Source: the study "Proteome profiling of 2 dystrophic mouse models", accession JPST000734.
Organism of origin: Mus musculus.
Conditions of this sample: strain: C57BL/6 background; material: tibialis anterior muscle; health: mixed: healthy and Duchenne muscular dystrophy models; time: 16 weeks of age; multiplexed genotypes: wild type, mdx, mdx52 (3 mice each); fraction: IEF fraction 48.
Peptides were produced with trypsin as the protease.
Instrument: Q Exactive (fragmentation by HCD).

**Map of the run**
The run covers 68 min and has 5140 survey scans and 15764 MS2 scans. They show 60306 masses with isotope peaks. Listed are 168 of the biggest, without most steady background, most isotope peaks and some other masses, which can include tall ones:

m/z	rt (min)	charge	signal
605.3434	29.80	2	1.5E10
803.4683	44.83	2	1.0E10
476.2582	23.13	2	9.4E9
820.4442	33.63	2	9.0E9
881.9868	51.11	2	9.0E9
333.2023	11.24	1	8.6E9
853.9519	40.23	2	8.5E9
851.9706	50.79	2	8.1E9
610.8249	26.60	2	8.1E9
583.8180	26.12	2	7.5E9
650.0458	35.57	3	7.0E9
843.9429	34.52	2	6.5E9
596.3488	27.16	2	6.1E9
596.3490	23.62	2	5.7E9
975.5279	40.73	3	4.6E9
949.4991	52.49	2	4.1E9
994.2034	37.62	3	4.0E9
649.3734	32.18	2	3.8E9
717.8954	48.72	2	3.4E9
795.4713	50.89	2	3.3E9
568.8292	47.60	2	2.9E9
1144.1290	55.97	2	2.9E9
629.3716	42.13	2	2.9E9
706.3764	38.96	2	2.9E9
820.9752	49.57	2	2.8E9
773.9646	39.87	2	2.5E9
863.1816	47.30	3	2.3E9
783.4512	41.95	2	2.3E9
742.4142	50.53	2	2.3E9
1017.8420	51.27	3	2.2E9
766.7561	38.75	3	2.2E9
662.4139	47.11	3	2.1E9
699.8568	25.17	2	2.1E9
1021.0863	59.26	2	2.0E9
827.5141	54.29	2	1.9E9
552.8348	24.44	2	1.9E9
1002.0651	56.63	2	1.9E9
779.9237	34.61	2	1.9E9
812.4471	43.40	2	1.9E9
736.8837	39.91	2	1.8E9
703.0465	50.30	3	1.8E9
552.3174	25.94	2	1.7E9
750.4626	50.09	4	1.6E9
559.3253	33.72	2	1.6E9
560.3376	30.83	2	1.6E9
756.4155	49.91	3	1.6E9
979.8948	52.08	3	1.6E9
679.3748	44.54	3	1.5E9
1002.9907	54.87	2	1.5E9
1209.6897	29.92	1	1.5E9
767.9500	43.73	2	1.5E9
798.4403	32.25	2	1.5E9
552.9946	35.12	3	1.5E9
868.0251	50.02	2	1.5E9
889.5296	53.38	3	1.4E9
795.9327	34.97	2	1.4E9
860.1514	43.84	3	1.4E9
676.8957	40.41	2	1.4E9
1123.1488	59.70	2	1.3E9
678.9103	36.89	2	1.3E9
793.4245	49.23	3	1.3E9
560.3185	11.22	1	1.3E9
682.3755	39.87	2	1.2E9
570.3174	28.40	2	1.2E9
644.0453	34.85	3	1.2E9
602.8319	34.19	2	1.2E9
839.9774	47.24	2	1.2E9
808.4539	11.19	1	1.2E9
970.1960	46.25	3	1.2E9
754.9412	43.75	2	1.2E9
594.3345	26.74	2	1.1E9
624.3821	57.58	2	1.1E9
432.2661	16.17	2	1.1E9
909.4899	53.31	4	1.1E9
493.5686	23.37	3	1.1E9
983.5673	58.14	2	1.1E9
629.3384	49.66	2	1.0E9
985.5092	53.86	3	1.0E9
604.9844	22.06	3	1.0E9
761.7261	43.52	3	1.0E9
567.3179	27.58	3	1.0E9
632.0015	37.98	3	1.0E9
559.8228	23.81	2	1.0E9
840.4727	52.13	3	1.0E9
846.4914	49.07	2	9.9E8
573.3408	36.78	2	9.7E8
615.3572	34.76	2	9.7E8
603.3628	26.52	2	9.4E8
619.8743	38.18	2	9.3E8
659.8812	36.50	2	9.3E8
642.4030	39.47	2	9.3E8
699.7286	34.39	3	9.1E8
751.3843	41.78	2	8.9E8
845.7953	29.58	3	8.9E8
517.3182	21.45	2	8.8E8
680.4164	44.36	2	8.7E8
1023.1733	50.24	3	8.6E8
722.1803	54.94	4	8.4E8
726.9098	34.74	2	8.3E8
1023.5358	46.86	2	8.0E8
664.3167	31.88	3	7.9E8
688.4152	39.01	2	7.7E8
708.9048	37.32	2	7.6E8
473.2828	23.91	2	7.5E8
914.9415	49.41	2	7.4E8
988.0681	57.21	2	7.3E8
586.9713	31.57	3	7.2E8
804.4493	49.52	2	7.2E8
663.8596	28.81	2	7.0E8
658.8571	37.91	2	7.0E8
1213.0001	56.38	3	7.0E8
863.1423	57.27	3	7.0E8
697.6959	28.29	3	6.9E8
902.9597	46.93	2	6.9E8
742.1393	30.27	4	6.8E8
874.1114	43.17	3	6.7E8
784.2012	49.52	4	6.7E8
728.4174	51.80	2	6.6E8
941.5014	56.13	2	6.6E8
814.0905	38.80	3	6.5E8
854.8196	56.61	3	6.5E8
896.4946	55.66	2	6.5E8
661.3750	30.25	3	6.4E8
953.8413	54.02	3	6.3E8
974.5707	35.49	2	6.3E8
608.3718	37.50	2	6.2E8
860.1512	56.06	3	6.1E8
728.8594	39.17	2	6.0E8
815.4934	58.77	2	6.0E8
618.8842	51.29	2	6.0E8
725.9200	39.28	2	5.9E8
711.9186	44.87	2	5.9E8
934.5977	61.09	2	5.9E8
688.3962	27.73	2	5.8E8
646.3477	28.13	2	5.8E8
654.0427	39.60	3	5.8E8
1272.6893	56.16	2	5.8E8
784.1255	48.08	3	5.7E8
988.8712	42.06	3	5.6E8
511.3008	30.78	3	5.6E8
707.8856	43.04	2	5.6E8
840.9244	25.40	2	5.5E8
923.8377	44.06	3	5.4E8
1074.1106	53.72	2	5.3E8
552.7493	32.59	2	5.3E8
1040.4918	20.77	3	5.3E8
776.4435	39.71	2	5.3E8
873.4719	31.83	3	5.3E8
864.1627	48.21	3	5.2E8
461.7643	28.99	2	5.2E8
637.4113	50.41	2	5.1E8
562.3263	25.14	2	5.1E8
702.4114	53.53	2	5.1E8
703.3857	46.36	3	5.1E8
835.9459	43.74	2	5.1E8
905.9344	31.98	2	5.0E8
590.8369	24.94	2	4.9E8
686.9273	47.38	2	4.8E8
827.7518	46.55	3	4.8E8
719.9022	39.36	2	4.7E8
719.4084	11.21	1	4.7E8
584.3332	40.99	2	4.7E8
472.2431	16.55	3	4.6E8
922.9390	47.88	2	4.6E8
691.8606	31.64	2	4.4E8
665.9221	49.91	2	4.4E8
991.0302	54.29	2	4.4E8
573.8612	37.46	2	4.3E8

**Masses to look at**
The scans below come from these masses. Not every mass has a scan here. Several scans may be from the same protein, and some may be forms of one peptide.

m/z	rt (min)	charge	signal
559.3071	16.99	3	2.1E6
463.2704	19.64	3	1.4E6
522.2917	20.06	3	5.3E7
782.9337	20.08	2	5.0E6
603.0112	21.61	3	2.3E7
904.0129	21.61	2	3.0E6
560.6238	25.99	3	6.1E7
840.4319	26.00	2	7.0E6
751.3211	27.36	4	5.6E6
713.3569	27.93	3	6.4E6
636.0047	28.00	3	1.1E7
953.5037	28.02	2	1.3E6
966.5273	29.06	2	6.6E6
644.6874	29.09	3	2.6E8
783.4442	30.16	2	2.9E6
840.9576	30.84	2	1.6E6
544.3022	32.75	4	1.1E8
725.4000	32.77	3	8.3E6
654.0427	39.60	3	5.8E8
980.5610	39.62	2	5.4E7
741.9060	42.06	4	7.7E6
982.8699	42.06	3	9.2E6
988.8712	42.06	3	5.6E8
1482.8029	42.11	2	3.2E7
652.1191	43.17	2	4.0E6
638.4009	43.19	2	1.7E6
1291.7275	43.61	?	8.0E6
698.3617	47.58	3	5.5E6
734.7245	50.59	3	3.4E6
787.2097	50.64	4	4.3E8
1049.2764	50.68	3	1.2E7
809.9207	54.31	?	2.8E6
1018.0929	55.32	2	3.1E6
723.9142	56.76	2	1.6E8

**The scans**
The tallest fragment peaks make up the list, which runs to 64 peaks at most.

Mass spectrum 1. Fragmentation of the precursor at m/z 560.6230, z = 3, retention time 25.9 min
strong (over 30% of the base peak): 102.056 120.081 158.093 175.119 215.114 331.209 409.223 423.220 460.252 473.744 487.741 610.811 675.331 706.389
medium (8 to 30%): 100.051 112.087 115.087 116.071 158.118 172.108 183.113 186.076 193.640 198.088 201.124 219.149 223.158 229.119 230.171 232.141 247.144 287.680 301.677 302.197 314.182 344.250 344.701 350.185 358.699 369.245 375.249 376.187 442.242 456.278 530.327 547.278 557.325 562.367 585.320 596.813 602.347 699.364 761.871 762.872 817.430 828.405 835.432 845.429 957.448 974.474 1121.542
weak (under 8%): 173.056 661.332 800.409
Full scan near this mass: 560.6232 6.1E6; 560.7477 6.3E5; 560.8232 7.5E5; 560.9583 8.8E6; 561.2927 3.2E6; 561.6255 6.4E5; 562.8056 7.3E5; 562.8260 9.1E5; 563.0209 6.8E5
Ion assignments: b6++ 487.741, F immonium 120.081, y3 331.209, y1 175.119, y4 460.252, E immonium 102.056, y1-NH3 158.093, y6 706.389, b5++ 423.220, b9++ 675.331, y2-NH3 215.114, b8++ 610.811, b3-NH3 585.320, b3++ 301.677, y2 232.141, b4-NH3 699.364, internal-VE 229.119, b6 974.474, R-NH3 immonium 112.087, y3-NH3 314.182, internal-FV-CO 219.149, y7 835.432, b5-NH3 828.405, whole tag 230.171, b6-NH3 957.448, y4-H2O 442.242, b2-NH3 456.278, b4++ 358.699, internal-VE-CO 201.124, internal-EFV 376.187, internal-FV 247.144, b1++ 193.640, b7 1121.542, b5 845.429, b4-NH3++ 350.185, b3 602.347
Proposed peptide: (tmt)-RSENEEFVEVGR
Posterior probability: 99%
From: cAMP-dependent protein kinase type I-alpha regulatory subunit (Prkar1a, Q9DBC7)

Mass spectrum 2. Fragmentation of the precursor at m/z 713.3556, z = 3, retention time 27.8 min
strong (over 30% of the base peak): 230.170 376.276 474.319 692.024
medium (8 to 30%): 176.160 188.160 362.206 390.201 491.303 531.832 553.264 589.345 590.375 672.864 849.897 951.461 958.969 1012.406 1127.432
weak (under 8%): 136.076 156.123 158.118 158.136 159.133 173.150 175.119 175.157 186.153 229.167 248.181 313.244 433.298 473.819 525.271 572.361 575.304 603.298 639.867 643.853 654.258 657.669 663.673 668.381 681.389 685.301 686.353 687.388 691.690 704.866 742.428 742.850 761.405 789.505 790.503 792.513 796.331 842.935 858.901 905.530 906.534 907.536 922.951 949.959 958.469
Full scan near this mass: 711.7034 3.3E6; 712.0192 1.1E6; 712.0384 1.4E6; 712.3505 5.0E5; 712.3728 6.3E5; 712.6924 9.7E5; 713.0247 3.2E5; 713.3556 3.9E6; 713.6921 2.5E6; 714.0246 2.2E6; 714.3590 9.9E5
Ion assignments: whole tag 230.170, y1 376.276, y4++ 474.319, prec-CH4SO+++ 692.024, y5++ 531.832, b1 390.201, b6-CH4SO 1012.406, a1 362.206, y2 491.303, b7-CH4SO 1127.432, b2 553.264, y6++ 589.345, y3 590.375, y3-H2O 572.361, a2 525.271, a3 685.301, y7++ 639.867, internal-DDK(tmt)V 687.388, Y immonium 136.076, b4-CH4SO 796.331
Proposed peptide: (tmt)-C(cam)YC(cam)M(ox)TDDK(tmt)VDK(tmt)
Posterior probability: 99%
From: Ankyrin-1 (Ank1, Q02357)

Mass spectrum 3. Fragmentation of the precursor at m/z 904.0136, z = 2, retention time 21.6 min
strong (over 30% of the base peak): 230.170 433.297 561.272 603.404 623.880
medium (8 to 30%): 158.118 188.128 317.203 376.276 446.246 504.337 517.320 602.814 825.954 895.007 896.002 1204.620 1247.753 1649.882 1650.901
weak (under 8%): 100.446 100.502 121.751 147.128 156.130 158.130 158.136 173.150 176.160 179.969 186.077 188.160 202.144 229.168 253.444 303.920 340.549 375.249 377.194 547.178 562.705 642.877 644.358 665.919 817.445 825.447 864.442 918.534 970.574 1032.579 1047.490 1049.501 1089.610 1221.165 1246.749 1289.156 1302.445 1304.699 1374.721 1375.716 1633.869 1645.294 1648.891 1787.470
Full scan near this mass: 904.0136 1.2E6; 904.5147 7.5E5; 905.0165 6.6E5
Ion assignments: whole tag 230.170, y4 603.404, y8++ 623.880, b3 561.272, y2 433.297, b7 1204.620, y1 376.276, b7++ 602.814, y3 504.337, b2 446.246, prec-H2O++ 895.007, b1 317.203, y8 1246.749, b9 isotope 1375.716, b4 918.534, b5 1032.579, b9 1374.721, internal-DK(tmt)NG 644.358
Proposed peptide: (tmt)-SEDK(tmt)NGDVAGK(tmt)
Posterior probability: 99%
From: F-box only protein 40 (Fbxo40, P62932)

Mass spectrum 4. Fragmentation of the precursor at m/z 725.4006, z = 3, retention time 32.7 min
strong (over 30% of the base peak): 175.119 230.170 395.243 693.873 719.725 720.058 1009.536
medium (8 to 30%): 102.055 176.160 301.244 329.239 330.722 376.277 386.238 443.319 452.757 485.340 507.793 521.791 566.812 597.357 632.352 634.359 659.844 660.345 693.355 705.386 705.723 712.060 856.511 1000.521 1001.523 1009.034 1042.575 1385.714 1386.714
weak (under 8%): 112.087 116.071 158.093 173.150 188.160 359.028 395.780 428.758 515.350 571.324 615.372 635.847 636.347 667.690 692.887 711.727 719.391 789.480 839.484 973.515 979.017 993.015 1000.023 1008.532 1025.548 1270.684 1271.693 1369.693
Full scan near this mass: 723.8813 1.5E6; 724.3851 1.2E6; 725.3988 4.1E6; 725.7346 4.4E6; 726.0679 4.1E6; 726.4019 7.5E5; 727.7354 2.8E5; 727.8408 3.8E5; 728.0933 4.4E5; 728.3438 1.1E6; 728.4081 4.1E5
Ion assignments: y4++ 395.243, whole tag 230.170, prec-NH3+++ isotope 720.058, y1 175.119, prec-NH3+++ 719.725, y5++ 452.757, y3++ 330.722, b10 isotope 1386.714, b10 1385.714, b7++ 521.791, y7++ 566.812, b7 1042.575, y4-H2O++ 386.238, b10++ 693.355, y9++ isotope 660.345, y9++ 659.844, b5 856.511, b3-NH3 597.357, b1 329.239, a1 301.244, E immonium 102.055, b2 485.340, b5-NH3 839.484, R-NH3 immonium 112.087, b7-NH3 1025.548, b9 isotope 1271.693, b8++ 571.324, y4 789.480, b5++ 428.758, y1-NH3 158.093, b9++ isotope 636.347, y2-NH3 515.350, prec-H2O+++ 719.391, b9 1270.684, b9++ 635.847
Proposed peptide: (tmt)-VRELEGEVEN(deam)EQK(tmt)R
Posterior probability: 99%
From: Myosin-1 (Myh1, Q5SX40) (or a close relative)

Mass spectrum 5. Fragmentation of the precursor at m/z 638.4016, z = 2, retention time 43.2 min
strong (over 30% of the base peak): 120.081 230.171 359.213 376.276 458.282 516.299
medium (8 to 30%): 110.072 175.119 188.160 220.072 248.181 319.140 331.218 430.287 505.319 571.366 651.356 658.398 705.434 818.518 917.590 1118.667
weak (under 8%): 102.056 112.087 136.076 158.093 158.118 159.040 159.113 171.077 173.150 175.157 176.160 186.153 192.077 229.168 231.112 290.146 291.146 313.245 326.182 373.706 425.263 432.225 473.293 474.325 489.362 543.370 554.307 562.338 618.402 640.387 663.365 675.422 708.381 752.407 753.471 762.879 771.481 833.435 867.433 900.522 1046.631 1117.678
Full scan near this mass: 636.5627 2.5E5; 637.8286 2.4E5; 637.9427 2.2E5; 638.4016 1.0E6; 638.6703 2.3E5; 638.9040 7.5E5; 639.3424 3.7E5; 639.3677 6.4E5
Ion assignments: whole tag 230.171, b1 359.213, y1 376.276, b2 458.282, y4 705.434, a1 331.218, b3 571.366, y2 505.319, y5 818.518, b4 658.398, a2 430.287, y6 917.590, y3 618.402, b6 900.522, E immonium 102.056, b4-H2O 640.387, a3 543.370, b5 771.481, b5-H2O 753.471
Proposed peptide: (tmt)-EVISLEK(tmt)
Posterior probability: 50%
Lower-ranked matches: (tmt)-EVLSLEK(tmt) (50%)
These differ only by I and L, which have the same mass.
From: Gigaxonin (Gan, Q8CA72) (or a close relative)

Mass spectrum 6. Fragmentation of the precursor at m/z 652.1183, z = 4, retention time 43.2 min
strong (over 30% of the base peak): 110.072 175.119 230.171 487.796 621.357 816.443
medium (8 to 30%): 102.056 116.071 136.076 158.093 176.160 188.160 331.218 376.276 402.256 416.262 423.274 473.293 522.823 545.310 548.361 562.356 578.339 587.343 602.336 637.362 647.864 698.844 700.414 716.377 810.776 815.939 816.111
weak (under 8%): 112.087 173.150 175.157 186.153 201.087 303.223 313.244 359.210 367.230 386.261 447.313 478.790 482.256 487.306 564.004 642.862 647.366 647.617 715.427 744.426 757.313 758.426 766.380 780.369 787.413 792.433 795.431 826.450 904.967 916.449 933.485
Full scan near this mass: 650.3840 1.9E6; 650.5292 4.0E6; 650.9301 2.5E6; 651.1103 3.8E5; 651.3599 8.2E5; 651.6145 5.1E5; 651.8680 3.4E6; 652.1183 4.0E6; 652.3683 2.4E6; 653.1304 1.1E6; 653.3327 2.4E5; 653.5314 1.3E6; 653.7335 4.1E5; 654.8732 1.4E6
Ion assignments: whole tag 230.171, y1 175.119, y6++ 487.796, b11++ isotope 816.443, b11++ 815.939, b4 602.336, y7++ 545.310, b3 473.293, b16+++ 810.776, b1 331.218, y5++ 423.274, E immonium 102.056, b2 402.256, b8++ 637.362, b5 716.377, y1-NH3 158.093, prec-NH3++++ isotope 647.864, R-NH3 immonium 112.087, b10++ 758.426, y6-H2O++ 478.790, a1 303.223, b6 787.413, prec-H2O++++ 647.366, prec-NH3++++ 647.617, y4-NH3 715.427
Proposed peptide: (tmt)-TAAENAEK(tmt)IEDELK(tmt)AER picked at isotope +1
Posterior probability: 99%
From: Leucine-rich repeat flightless-interacting protein 2 (Lrrfip2, A0A668KLE1)

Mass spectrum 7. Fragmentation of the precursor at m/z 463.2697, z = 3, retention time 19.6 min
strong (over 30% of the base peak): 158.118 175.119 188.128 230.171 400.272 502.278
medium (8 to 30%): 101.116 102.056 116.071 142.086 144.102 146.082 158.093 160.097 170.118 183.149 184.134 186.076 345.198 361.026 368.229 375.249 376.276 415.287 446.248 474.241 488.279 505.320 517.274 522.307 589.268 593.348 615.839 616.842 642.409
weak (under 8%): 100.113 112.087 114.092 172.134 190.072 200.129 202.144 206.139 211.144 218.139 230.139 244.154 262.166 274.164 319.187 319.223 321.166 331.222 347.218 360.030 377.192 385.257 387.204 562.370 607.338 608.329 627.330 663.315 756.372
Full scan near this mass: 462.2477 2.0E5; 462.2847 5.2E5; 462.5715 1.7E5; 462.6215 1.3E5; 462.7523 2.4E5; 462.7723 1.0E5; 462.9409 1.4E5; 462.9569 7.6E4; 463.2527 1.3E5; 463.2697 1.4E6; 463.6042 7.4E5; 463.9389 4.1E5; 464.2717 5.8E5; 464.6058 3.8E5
Ion assignments: y1 175.119, y5++ 400.272, whole tag 230.171, b5++ 502.278, b3 589.268, b1 345.198, y3-NH3 368.229, b2 474.241, E immonium 102.056, y7++ 522.307, a2 446.248, y1-NH3 158.093, y3 385.257, R-NH3 immonium 112.087
Proposed peptide: (tmt)-DEDGK(tmt)PIR
Posterior probability: 95%
From: Inverted formin-2 (Inf2, Q0GNC1)

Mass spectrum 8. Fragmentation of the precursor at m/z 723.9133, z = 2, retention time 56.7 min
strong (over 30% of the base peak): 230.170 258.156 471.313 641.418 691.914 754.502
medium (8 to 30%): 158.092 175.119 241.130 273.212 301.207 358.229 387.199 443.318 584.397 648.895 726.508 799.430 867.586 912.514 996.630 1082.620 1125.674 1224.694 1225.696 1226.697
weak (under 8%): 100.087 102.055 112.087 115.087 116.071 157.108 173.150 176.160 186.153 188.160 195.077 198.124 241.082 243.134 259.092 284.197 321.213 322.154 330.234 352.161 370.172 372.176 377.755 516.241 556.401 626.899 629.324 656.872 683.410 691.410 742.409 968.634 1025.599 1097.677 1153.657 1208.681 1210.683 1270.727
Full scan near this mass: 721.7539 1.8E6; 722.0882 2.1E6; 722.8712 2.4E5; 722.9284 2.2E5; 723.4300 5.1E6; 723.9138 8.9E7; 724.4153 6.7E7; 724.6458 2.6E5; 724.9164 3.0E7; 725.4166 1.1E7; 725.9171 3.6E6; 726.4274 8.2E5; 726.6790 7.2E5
Ion assignments: prec-CH4SO++ 691.914, y2-CH4SO 258.156, whole tag 230.170, b5 641.418, b6 754.502, b3 471.313, y1 175.119, b2 358.229, a3 443.318, b1 301.207, b4 584.397, b8 996.630, y3-CH4SO 387.199, b7 867.586, a1 273.212, y10-CH4SO 1082.620, y1-NH3 158.092, y7-CH4SO 799.430, a6 726.508, b9 1125.674, y8-CH4SO 912.514, y2 322.154, R-NH3 immonium 112.087, y9-CH4SO 1025.599, y5-CH4SO 629.324, a4 556.401, a2 330.234, a9 1097.677, y6-CH4SO 742.409, internal-GLL 284.197, a8 968.634, E immonium 102.055, y4-CH4SO 516.241, internal-LEE 372.176, y1-H2O 157.108
Proposed peptide: (tmt)-AGLLGLLEEM(ox)R
Posterior probability: 99%
From: Myosin-1 (Myh1, Q5SX40) (or a close relative)

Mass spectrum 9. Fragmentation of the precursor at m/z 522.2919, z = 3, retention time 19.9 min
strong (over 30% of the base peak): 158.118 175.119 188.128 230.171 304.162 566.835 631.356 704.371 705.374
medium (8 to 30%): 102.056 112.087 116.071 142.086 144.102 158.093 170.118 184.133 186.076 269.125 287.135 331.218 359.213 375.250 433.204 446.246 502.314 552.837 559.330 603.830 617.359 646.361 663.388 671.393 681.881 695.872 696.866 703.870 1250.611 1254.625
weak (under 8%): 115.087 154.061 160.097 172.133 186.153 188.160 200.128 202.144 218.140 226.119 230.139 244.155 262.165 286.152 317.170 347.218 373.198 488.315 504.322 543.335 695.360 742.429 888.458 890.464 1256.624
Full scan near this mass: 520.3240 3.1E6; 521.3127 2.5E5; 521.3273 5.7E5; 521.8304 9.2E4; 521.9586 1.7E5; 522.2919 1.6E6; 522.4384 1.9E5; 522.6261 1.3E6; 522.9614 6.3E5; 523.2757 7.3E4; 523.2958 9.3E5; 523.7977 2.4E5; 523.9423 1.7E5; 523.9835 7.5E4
Ion assignments: y1 175.119, y2 304.162, whole tag 230.171, b7++ 631.356, b6++ 566.835, b1 359.213, y1-NH3 158.093, b5++ 502.314, b2 446.246, b8++ 695.872, R-NH3 immonium 112.087, y3 433.204, y8++ 603.830, a1 331.218, b3 559.330, E immonium 102.056, y2-NH3 287.135, b4 646.361, y2-H2O 286.152
Proposed peptide: (tmt)-ESLSK(tmt)EEER
Posterior probability: 99%
From: Iron-sulfur clusters transporter ABCB7, mitochondrial (Abcb7, Q61102)

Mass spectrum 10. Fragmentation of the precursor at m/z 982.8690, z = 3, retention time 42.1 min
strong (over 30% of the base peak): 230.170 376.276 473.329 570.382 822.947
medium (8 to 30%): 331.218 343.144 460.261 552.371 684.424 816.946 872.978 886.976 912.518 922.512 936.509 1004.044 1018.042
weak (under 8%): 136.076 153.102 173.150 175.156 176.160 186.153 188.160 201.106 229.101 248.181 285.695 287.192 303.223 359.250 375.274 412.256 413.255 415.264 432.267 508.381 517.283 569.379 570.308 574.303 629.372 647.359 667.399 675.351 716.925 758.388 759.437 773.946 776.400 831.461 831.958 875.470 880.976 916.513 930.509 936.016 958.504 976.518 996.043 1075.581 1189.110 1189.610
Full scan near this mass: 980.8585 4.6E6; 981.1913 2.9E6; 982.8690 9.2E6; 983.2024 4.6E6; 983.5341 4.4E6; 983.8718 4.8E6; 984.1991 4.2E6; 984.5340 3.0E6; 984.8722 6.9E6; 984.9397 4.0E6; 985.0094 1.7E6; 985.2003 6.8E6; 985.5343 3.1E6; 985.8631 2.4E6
Ion assignments: y3 570.382, y1 376.276, whole tag 230.170, y2 473.329, b12++ 822.947, b13++ 886.976, b14++ 936.509, y6 912.518, b2 460.261, b15++ 1018.042, b1 331.218, y3-H2O 552.371, y4 684.424, internal-PMN 343.144, a1 303.223, b9 1075.581, y4-NH3 667.399, b18++ isotope 1189.610, b4 574.303, b8 976.518, a2 432.267, b5 675.351, b7 875.470, b6 776.400, b3 517.283, b8-H2O 958.504, internal-PM-CO 201.106, internal-PM 229.101, b10++ 716.925, y1-NH3 359.250, b6-H2O 758.388, a5 647.359, y3++ 285.695, b18++ 1189.110, internal-K(tmt)D(-h2o)D 570.308, Y immonium 136.076
Proposed peptide: (tmt)-TEGGTTVTVK(tmt)D(-h2o)DQVYPMNPPK(tmt)
Posterior probability: 45%
Lower-ranked matches: (tmt)-TEGGTTVTVK(tmt)DD(-h2o)QVYPMNPPK(tmt) (45%)
The doubt is over which residue is modified.
From: Myosin-1 (Myh1, Q5SX40)

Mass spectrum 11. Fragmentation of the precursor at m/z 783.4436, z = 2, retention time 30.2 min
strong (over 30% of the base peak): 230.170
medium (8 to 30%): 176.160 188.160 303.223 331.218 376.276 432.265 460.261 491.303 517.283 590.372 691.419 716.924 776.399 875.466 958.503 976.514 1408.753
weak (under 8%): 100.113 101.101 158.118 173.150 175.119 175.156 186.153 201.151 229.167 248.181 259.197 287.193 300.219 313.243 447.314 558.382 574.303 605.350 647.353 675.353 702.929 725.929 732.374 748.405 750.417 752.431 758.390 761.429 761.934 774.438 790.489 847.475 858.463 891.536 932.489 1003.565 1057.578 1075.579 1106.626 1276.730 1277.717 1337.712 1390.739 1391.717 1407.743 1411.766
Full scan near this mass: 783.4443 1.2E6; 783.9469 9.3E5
Ion assignments: whole tag 230.170, y2 491.303, b2 460.261, b1 331.218, y4 691.419, b6 776.399, y3 590.372, b7 875.466, b10++ 716.924, b8 976.514, a1 303.223, b8-H2O 958.503, a2 432.265, b3 517.283, b5 675.353, b4 574.303, prec-H2O++ 774.438, b9 1075.579, b9-H2O 1057.578, y9 1106.626, y5 790.489, a5 647.353, b6-H2O 758.390, internal-TVK(tmt) 558.382, y6 891.536, a6 748.405, a7 847.475
Proposed peptide: (tmt)-TEGGTTVTVK(tmt)D
Posterior probability: 99%
From: Myosin-1 (Myh1, Q5SX40)

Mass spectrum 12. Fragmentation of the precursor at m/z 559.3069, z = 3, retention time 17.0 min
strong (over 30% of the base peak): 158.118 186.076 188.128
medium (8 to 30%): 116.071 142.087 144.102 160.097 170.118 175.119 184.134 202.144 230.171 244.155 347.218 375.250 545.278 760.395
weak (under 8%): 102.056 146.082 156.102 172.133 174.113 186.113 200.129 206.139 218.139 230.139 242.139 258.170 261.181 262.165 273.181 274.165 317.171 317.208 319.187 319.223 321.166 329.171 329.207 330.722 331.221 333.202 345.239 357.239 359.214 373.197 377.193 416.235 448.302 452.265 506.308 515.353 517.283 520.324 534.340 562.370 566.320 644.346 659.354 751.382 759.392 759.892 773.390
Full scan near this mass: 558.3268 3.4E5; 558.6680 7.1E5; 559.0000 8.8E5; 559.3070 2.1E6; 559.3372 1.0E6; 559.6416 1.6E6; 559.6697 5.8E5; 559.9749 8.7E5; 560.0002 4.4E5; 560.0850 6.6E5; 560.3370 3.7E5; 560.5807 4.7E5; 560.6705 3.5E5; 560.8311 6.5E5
Ion assignments: whole tag 230.171, b3 545.278, y1 175.119, E immonium 102.056, b4 644.346, y5++ 452.265, a1 331.221, b1 359.214, y3++ 330.722, b5 773.390, y9++ 659.354, y7++ 566.320, a3 517.283, b2 416.235, y2-NH3 515.353
Proposed peptide: (tmt)-EGEVENEQK(tmt)R
Posterior probability: 80%
Lower-ranked matches: another sequence or form (20%)
From: Myosin-1 (Myh1, Q5SX40) (or a close relative), if the peptide is right

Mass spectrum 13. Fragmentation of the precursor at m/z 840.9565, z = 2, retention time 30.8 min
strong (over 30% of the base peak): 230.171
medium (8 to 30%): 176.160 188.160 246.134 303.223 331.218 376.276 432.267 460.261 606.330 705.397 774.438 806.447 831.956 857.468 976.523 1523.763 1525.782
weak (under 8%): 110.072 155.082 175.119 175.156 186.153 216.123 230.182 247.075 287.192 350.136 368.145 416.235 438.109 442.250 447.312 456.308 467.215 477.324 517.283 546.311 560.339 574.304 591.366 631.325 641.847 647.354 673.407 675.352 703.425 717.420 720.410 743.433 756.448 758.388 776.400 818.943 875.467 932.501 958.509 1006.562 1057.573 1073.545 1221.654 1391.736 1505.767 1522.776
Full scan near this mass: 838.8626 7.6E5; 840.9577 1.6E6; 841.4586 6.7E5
Against scan 11, the neutral mass is about 115.03 Da heavier. Shared peaks include that scan's b1, b2, b3, b4, b5, b6, b7 and b8. Shifted by that mass, divided by the ion's charge: that scan's b10++ to 774.438 (b11++ here), y2 to 606.330 (y3 here), y3 to 705.397 (y4 here), y4 to 806.447 (y5 here), y6 to 1006.562 (y7 here).
Ion assignments: whole tag 230.171, b2 460.261, y3 606.330, b11++ 774.438, b1 331.218, y5 806.447, prec-H2O++ 831.956, y4 705.397, b8 976.523, a2 432.267, a1 303.223, b7 875.467, b6 776.400, b6-H2O 758.388, b3 517.283, b5 675.352, b4 574.304, a5 647.354, b2-H2O 442.250, b9-H2O 1057.573, y10 1221.654, b8-H2O 958.509, a4 546.311, y7 1006.562, internal-TVK(tmt)D 673.407
Proposed peptide: (tmt)-TEGGTTVTVK(tmt)DD
Posterior probability: 99%
From: Myosin-1 (Myh1, Q5SX40)

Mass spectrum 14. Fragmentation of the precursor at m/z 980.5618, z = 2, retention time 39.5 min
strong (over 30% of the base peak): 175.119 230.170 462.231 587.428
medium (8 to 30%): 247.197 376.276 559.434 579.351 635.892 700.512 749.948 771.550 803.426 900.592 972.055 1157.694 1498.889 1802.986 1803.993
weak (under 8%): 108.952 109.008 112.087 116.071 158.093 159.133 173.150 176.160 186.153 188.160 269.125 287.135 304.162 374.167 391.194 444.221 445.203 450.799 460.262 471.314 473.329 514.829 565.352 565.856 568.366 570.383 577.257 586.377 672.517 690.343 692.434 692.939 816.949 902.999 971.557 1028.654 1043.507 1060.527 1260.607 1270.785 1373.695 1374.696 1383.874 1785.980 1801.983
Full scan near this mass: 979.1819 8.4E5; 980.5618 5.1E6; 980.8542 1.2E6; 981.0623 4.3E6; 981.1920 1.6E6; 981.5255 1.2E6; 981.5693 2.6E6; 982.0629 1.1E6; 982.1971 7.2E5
Ion assignments: y4 462.231, whole tag 230.170, b1 587.428, y1 175.119, b6++ 579.351, b7++ 635.892, b9++ 749.948, b9 1498.889, b4 900.592, b2 700.512, b6 1157.694, a1 559.434, b3 771.550, y7 803.426, prec-NH3++ 972.055, y12 isotope 1374.696, y12 1373.695, a2 672.517, y1-NH3 158.093, y9 1060.527, y4-H2O 444.221, y5 577.257, y4-NH3 445.203, b7 1270.785, y11 1260.607, b5 1028.654, y2-NH3 287.135, prec-H2O++ 971.557, y3 391.194, b8++ isotope 692.939, y3-NH3 374.167, b8++ 692.434, R-NH3 immonium 112.087, y2 304.162, y9-NH3 1043.507, y6 690.343, b8 1383.874
Proposed peptide: (tmt)-K(tmt)IAEQELLDASER
Posterior probability: 99%
From: Myosin-1 (Myh1, Q5SX40) (or a close relative)

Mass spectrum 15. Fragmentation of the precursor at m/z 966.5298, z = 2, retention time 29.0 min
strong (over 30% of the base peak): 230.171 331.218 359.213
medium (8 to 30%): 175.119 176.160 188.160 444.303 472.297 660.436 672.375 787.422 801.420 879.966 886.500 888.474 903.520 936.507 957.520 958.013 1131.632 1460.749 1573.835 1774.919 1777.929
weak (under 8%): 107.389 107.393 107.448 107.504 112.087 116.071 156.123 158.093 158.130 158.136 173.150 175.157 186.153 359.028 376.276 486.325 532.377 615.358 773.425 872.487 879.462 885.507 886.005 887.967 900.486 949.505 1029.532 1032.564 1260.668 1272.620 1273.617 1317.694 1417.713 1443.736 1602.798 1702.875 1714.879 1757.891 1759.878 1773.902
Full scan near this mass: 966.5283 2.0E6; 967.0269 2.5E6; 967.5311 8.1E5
Ion assignments: whole tag 230.171, b1 359.213, a1 331.218, prec-NH3++ 958.013, y1 175.119, b2 472.297, y3 660.436, b5 801.420, y11++ 787.422, a2 444.303, y5 903.520, y11 1573.835, b11++ isotope 879.966, y5-NH3 886.500, y10 1460.749, b4 672.375, prec-H2O++ 957.520, y7 1131.632, b6 900.486, b7 1029.532, b11++ 879.462, a5 773.425, y6 1032.564, y8 1260.668, internal-QK(tmt) 486.325, y9 1317.694, y2 532.377, b9 isotope 1273.617, a6 872.487, R-NH3 immonium 112.087, b9 1272.620, y10-NH3 1443.736, b3 615.358, y5-H2O 885.507, y1-NH3 158.093
Proposed peptide: (tmt)-ELE(me)GEVENEQK(tmt)R
Posterior probability: 90%
From: Myosin-1 (Myh1, Q5SX40) (or a close relative)

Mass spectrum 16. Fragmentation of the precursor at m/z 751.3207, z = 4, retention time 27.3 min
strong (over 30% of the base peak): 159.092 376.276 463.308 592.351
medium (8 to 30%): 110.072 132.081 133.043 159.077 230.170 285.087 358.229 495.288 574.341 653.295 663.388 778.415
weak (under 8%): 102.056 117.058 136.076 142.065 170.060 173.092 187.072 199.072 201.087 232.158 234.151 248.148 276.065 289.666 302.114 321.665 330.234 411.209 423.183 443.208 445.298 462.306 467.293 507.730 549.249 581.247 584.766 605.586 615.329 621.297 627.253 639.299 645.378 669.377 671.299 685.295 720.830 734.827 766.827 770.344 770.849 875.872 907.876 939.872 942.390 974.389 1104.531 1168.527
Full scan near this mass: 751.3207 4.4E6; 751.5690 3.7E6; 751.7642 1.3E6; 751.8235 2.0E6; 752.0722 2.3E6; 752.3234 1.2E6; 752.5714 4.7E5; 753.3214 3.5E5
Ion assignments: y2 463.308, W immonium 159.092, y1 376.276, y3 592.351, whole tag 230.170, y4 663.388, H immonium 110.072, b2 495.288, y5 778.415, b1 358.229, y3-H2O 574.341, C(cam) immonium 133.043, internal-DA-CO 159.077, a2 467.293, internal-C(cam)D 276.065, internal-AE-CO 173.092, internal-AE 201.087, b9++ 685.295, Y immonium 136.076, a1 330.234, b2++ 248.148, internal-DA 187.072, b6++ 507.730, b5++ 443.208, E immonium 102.056, internal-WD 302.114, b8-CH4SO 1168.527, b7++ 581.247, b3++ 321.665, y2-H2O 445.298, b13++ 939.872, b10++ 766.827, y2++ 232.158, y4-H2O 645.378
Proposed peptide: (tmt)-QHM(ox)ENEM(ox)AHYAC(cam)DC(cam)WDAESK(tmt)
Posterior probability: 99%
From: Glycine--tRNA ligase (Gars1, Q9CZD3)

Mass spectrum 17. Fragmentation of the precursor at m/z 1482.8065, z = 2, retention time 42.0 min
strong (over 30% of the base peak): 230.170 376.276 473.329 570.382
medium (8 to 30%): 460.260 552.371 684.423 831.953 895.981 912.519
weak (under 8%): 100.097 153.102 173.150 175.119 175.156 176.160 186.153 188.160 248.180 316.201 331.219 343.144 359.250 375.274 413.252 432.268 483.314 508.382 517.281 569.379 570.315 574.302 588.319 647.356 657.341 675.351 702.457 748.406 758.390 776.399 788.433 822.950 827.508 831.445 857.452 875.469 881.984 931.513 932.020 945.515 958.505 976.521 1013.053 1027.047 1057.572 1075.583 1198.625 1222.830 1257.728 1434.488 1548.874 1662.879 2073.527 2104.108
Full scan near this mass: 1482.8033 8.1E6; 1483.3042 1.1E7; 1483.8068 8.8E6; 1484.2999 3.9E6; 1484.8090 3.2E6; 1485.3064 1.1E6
Relative to scan 13, the neutral mass is about 1283.70 Da heavier. Shared peaks include scan 13's b1, b2, b3, b4, b5, b6, b7 and b8.
Ion assignments: y1 376.276, y3 570.382, whole tag 230.170, y2 473.329, y6 912.519, y3-H2O 552.371, y4 684.423, b13++ 895.981, b2 460.260, b12++ 831.953, b1 331.219, b14++ 945.515, b15++ 1027.047, b6 776.399, b9 1075.583, b7 875.469, a2 432.268, b5 675.351, b6-H2O 758.390, b3 517.281, internal-PMN 343.144, b4 574.302, b8 976.521, a6 748.406, a5 647.356, y1-NH3 359.250, internal-K(tmt)DD 588.319, b7-H2O 857.452, b5-H2O 657.341, b9-H2O 1057.572, b8-H2O 958.505, b12-H2O++ 822.950
Proposed peptide: (tmt)-TEGGTTVTVK(tmt)DDQVYPMNPPK(tmt)
Posterior probability: 99%
From: Myosin-1 (Myh1, Q5SX40)

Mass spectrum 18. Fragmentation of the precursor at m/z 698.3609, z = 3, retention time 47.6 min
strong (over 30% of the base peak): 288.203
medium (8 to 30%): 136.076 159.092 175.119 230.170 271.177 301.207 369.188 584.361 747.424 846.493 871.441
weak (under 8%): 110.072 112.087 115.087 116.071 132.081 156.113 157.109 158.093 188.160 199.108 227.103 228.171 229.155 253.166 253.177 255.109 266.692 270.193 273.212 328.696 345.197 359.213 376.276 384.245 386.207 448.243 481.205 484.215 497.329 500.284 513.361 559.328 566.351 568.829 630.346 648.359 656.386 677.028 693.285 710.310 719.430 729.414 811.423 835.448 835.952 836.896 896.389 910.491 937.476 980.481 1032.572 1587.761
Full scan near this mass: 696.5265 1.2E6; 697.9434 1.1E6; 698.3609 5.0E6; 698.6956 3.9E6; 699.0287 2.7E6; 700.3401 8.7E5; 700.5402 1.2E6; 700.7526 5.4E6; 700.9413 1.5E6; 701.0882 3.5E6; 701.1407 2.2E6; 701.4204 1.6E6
Ion assignments: y2 288.203, y1 175.119, whole tag 230.170, W immonium 159.092, b6-CH4SO 846.493, b5-CH4SO 747.424, y2-NH3 271.177, b4-CH4SO 584.361, internal-DRP 369.188, b1 301.207, Y immonium 136.076, y1-NH3 158.093, y5++ 328.696, a1 273.212, b2-CH4SO 384.245, internal-DRPD 484.215, internal-PEDRPD 710.310, b3-CH4SO 497.329, y4 500.284, b5 811.423, R-NH3 immonium 112.087, internal-PE 227.103, b4 648.359, y8-NH3 980.481, y1-H2O 157.109, y6++ 386.207, b7-CH4SO 1032.572, b2 448.243, prec-CH4SO+++ 677.028, y2-H2O 270.193, b6 910.491, y5 656.386, internal-PE-CO 199.108, b4-H2O 630.346
Proposed peptide: (tmt)-AM(ox)LSYVWPEDRPDLR
Posterior probability: 99%
From: Iron-sulfur clusters transporter ABCB7, mitochondrial (Abcb7, Q61102)

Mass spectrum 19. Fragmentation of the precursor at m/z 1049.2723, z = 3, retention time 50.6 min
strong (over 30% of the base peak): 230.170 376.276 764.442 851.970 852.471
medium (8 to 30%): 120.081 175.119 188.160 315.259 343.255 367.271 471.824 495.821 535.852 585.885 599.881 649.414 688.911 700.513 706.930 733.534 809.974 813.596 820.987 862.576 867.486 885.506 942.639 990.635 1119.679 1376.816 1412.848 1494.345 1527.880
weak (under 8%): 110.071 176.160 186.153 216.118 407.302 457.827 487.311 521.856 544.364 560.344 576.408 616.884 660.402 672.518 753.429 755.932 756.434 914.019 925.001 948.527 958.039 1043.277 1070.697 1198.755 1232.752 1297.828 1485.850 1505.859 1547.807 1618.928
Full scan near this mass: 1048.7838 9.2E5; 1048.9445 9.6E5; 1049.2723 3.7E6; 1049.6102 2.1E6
Ion assignments: whole tag 230.170, b9++ 764.442, y1 376.276, b6++ 599.881, y8++ 688.911, y10++ 809.974, y4++ 495.821, b8++ 706.930, y2 733.534, b2 700.513, y2++ 367.271, b5++ 535.852, b4 942.639, y4 990.635, b4++ 471.824, b9 1527.880, y8 1376.816, b1 343.255, a1 315.259, y11++ 867.486, b8 1412.848, b7++ 649.414, b11++ 885.506, b3 813.596, y5 1119.679, b10++ 820.987, y3 862.576, b6 1198.755, prec-H2O+++ 1043.277, b9-NH3++ isotope 756.434, b5 1070.697, b12++ 914.019, y7++ 660.402, y5++ 560.344, y6 1232.752, y9++ 753.429, y4-NH3++ 487.311, y12++ 925.001, y6++ 616.884, y10 1618.928, b13-H2O++ 948.527, b9-NH3++ 755.932, y9 1505.859, b3++ 407.302, a2 672.518, b7 1297.828
Proposed peptide: (tmt)-IK(tmt)LEQQVDDLEGSLEQEK(tmt)K(tmt)
Posterior probability: 90%
From: Myosin-1 (Myh1, Q5SX40) (or a close relative)

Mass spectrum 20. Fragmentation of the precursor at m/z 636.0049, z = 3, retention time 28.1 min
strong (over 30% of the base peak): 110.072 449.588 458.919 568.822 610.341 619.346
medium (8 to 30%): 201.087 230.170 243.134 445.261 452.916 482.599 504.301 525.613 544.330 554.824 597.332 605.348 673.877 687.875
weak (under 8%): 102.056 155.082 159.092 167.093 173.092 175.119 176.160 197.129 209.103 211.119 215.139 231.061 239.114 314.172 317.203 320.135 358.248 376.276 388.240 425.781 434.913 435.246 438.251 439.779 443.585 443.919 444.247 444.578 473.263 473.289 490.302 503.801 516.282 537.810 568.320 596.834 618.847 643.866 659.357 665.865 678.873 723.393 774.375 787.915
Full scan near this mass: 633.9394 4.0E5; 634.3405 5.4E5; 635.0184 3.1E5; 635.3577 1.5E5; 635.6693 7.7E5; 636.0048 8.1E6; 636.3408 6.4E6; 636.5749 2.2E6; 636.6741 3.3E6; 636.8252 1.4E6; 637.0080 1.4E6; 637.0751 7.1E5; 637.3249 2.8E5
Ion assignments: H immonium 110.072, b6++ 619.346, b5++ 568.822, b6-H2O++ 610.341, y2-H2O 201.087, b4++ 504.301, whole tag 230.170, b7++ 687.875, internal-EL 243.134, internal-EL-CO 215.139, b3++ 439.779, b7-H2O++ 678.873, internal-TH 239.114, E immonium 102.056, b2++ 358.248, b8++ 723.393, internal-HA 209.103, b9++ 787.915, internal-TH-CO 211.119, y3-H2O 314.172
Proposed peptide: (tmt)-QK(tmt)YEETHAELEA
Posterior probability: 99%
From: Myosin-1 (Myh1, Q5SX40) (or a close relative)

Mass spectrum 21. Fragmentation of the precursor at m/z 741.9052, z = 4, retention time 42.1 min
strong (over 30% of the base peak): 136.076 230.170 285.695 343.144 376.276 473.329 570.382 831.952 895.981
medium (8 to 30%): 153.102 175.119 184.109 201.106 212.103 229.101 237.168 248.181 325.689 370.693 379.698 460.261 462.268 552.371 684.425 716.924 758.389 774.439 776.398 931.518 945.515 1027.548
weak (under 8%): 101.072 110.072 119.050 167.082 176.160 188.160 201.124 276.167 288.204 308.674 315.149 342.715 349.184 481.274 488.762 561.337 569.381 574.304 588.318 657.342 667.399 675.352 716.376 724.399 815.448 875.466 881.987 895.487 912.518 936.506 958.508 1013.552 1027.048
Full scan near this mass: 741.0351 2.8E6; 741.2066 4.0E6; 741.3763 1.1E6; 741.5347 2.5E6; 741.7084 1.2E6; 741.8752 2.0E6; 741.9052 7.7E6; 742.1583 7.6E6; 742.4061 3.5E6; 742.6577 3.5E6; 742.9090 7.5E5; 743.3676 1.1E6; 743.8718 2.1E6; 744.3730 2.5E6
The same neutral mass as scan 17, in a different charge state and at about the same time. Shared peaks include that scan's b13++, b14++, b15++, y1, y2, y3, y4 and y6.
Ion assignments: y2 473.329, y1 376.276, y3 570.382, whole tag 230.170, Y immonium 136.076, y3++ 285.695, b13++ 895.981, internal-PMN 343.144, b12++ 831.952, internal-PM-CO 201.106, internal-PM 229.101, y2++ 237.168, b14++ 945.515, y4 684.425, internal-NP 212.103, b11++ 774.439, b10++ 716.924, b6-H2O 758.389, b15++ isotope 1027.548, b6 776.398, y3-H2O 552.371, b2 460.261, internal-NP-CO 184.109, y6 912.518, internal-K(tmt)DDQ 716.376, b7 875.466, b5 675.352, y6-NH3 895.487, internal-TV 201.124, b15++ 1027.048, y4-NH3 667.399, internal-K(tmt)DD 588.318, b4 574.304, Q immonium 101.072, b8-H2O 958.508, b5-H2O 657.342, y4++ 342.715, b14-H2O++ 936.506
Proposed peptide: (tmt)-TEGGTTVTVK(tmt)DDQVYPMNPPK(tmt)
Posterior probability: 99%
From: Myosin-1 (Myh1, Q5SX40)

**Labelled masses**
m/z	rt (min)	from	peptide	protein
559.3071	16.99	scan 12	(tmt)-EGEVENEQK(tmt)R (uncertain)	Myh1 (or a close relative), if the peptide is right
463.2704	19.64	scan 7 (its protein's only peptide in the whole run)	(tmt)-DEDGK(tmt)PIR	Inf2 (rests on one peptide)
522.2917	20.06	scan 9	(tmt)-ESLSK(tmt)EEER	Abcb7
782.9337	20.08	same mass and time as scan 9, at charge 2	(tmt)-ESLSK(tmt)EEER	Abcb7
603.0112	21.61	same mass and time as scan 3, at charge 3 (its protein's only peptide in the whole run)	(tmt)-SEDK(tmt)NGDVAGK(tmt)	Fbxo40 (rests on one peptide)
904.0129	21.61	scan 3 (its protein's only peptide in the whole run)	(tmt)-SEDK(tmt)NGDVAGK(tmt)	Fbxo40 (rests on one peptide)
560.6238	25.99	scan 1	(tmt)-RSENEEFVEVGR	Prkar1a
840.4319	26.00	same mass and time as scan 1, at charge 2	(tmt)-RSENEEFVEVGR	Prkar1a
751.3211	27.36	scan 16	(tmt)-QHM(ox)ENEM(ox)AHYAC(cam)DC(cam)WDAESK(tmt)	Gars1
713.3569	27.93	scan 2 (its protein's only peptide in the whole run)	(tmt)-C(cam)YC(cam)M(ox)TDDK(tmt)VDK(tmt)	Ank1 (rests on one peptide)
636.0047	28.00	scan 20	(tmt)-QK(tmt)YEETHAELEA	Myh1 (or a close relative)
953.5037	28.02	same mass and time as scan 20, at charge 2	(tmt)-QK(tmt)YEETHAELEA	Myh1 (or a close relative)
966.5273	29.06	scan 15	(tmt)-ELE(me)GEVENEQK(tmt)R	Myh1 (or a close relative)
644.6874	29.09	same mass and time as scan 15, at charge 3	(tmt)-ELE(me)GEVENEQK(tmt)R	Myh1 (or a close relative)
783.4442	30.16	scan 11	(tmt)-TEGGTTVTVK(tmt)D	Myh1
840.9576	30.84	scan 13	(tmt)-TEGGTTVTVK(tmt)DD	Myh1
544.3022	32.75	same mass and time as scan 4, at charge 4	(tmt)-VRELEGEVEN(deam)EQK(tmt)R	Myh1 (or a close relative)
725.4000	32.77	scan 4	(tmt)-VRELEGEVEN(deam)EQK(tmt)R	Myh1 (or a close relative)
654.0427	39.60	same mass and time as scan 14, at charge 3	(tmt)-K(tmt)IAEQELLDASER	Myh1 (or a close relative)
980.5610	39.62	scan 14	(tmt)-K(tmt)IAEQELLDASER	Myh1 (or a close relative)
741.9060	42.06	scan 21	(tmt)-TEGGTTVTVK(tmt)DDQVYPMNPPK(tmt)	Myh1
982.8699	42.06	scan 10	(tmt)-TEGGTTVTVK(tmt)D(-h2o)DQVYPMNPPK(tmt) (site uncertain)	Myh1
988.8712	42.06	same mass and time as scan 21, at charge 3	(tmt)-TEGGTTVTVK(tmt)DDQVYPMNPPK(tmt)	Myh1
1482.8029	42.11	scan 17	(tmt)-TEGGTTVTVK(tmt)DDQVYPMNPPK(tmt)	Myh1
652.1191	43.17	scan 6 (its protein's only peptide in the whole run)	(tmt)-TAAENAEK(tmt)IEDELK(tmt)AER picked at isotope +1	Lrrfip2 (rests on one peptide)
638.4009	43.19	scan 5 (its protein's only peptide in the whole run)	(tmt)-EVISLEK(tmt) (I or L uncertain)	Gan (or a close relative) (rests on one peptide)
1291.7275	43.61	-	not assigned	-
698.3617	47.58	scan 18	(tmt)-AM(ox)LSYVWPEDRPDLR	Abcb7
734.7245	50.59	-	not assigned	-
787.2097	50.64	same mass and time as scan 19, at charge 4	(tmt)-IK(tmt)LEQQVDDLEGSLEQEK(tmt)K(tmt)	Myh1 (or a close relative)
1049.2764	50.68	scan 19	(tmt)-IK(tmt)LEQQVDDLEGSLEQEK(tmt)K(tmt)	Myh1 (or a close relative)
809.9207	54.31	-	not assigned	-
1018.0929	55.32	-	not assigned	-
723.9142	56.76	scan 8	(tmt)-AGLLGLLEEM(ox)R	Myh1 (or a close relative)

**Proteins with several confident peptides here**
- Scans 4, 8, 10, 11, 13, 14, 15, 17, 19, 20 and 21: 9 peptides of Myosin-1 (Myh1, Q5SX40). These scans cover residues 64-84, 774-784, 1032-1050, 1465-1476, 1707-1719 and 1826-1839 of its 1942 residues. 6 of the peptides could also come from a close relative. Scan 12 may belong here too.
- Scans 9 and 18: 2 peptides of Iron-sulfur clusters transporter ABCB7, mitochondrial (Abcb7, Q61102). These scans cover residues 123-137 and 725-733 of its 752 residues.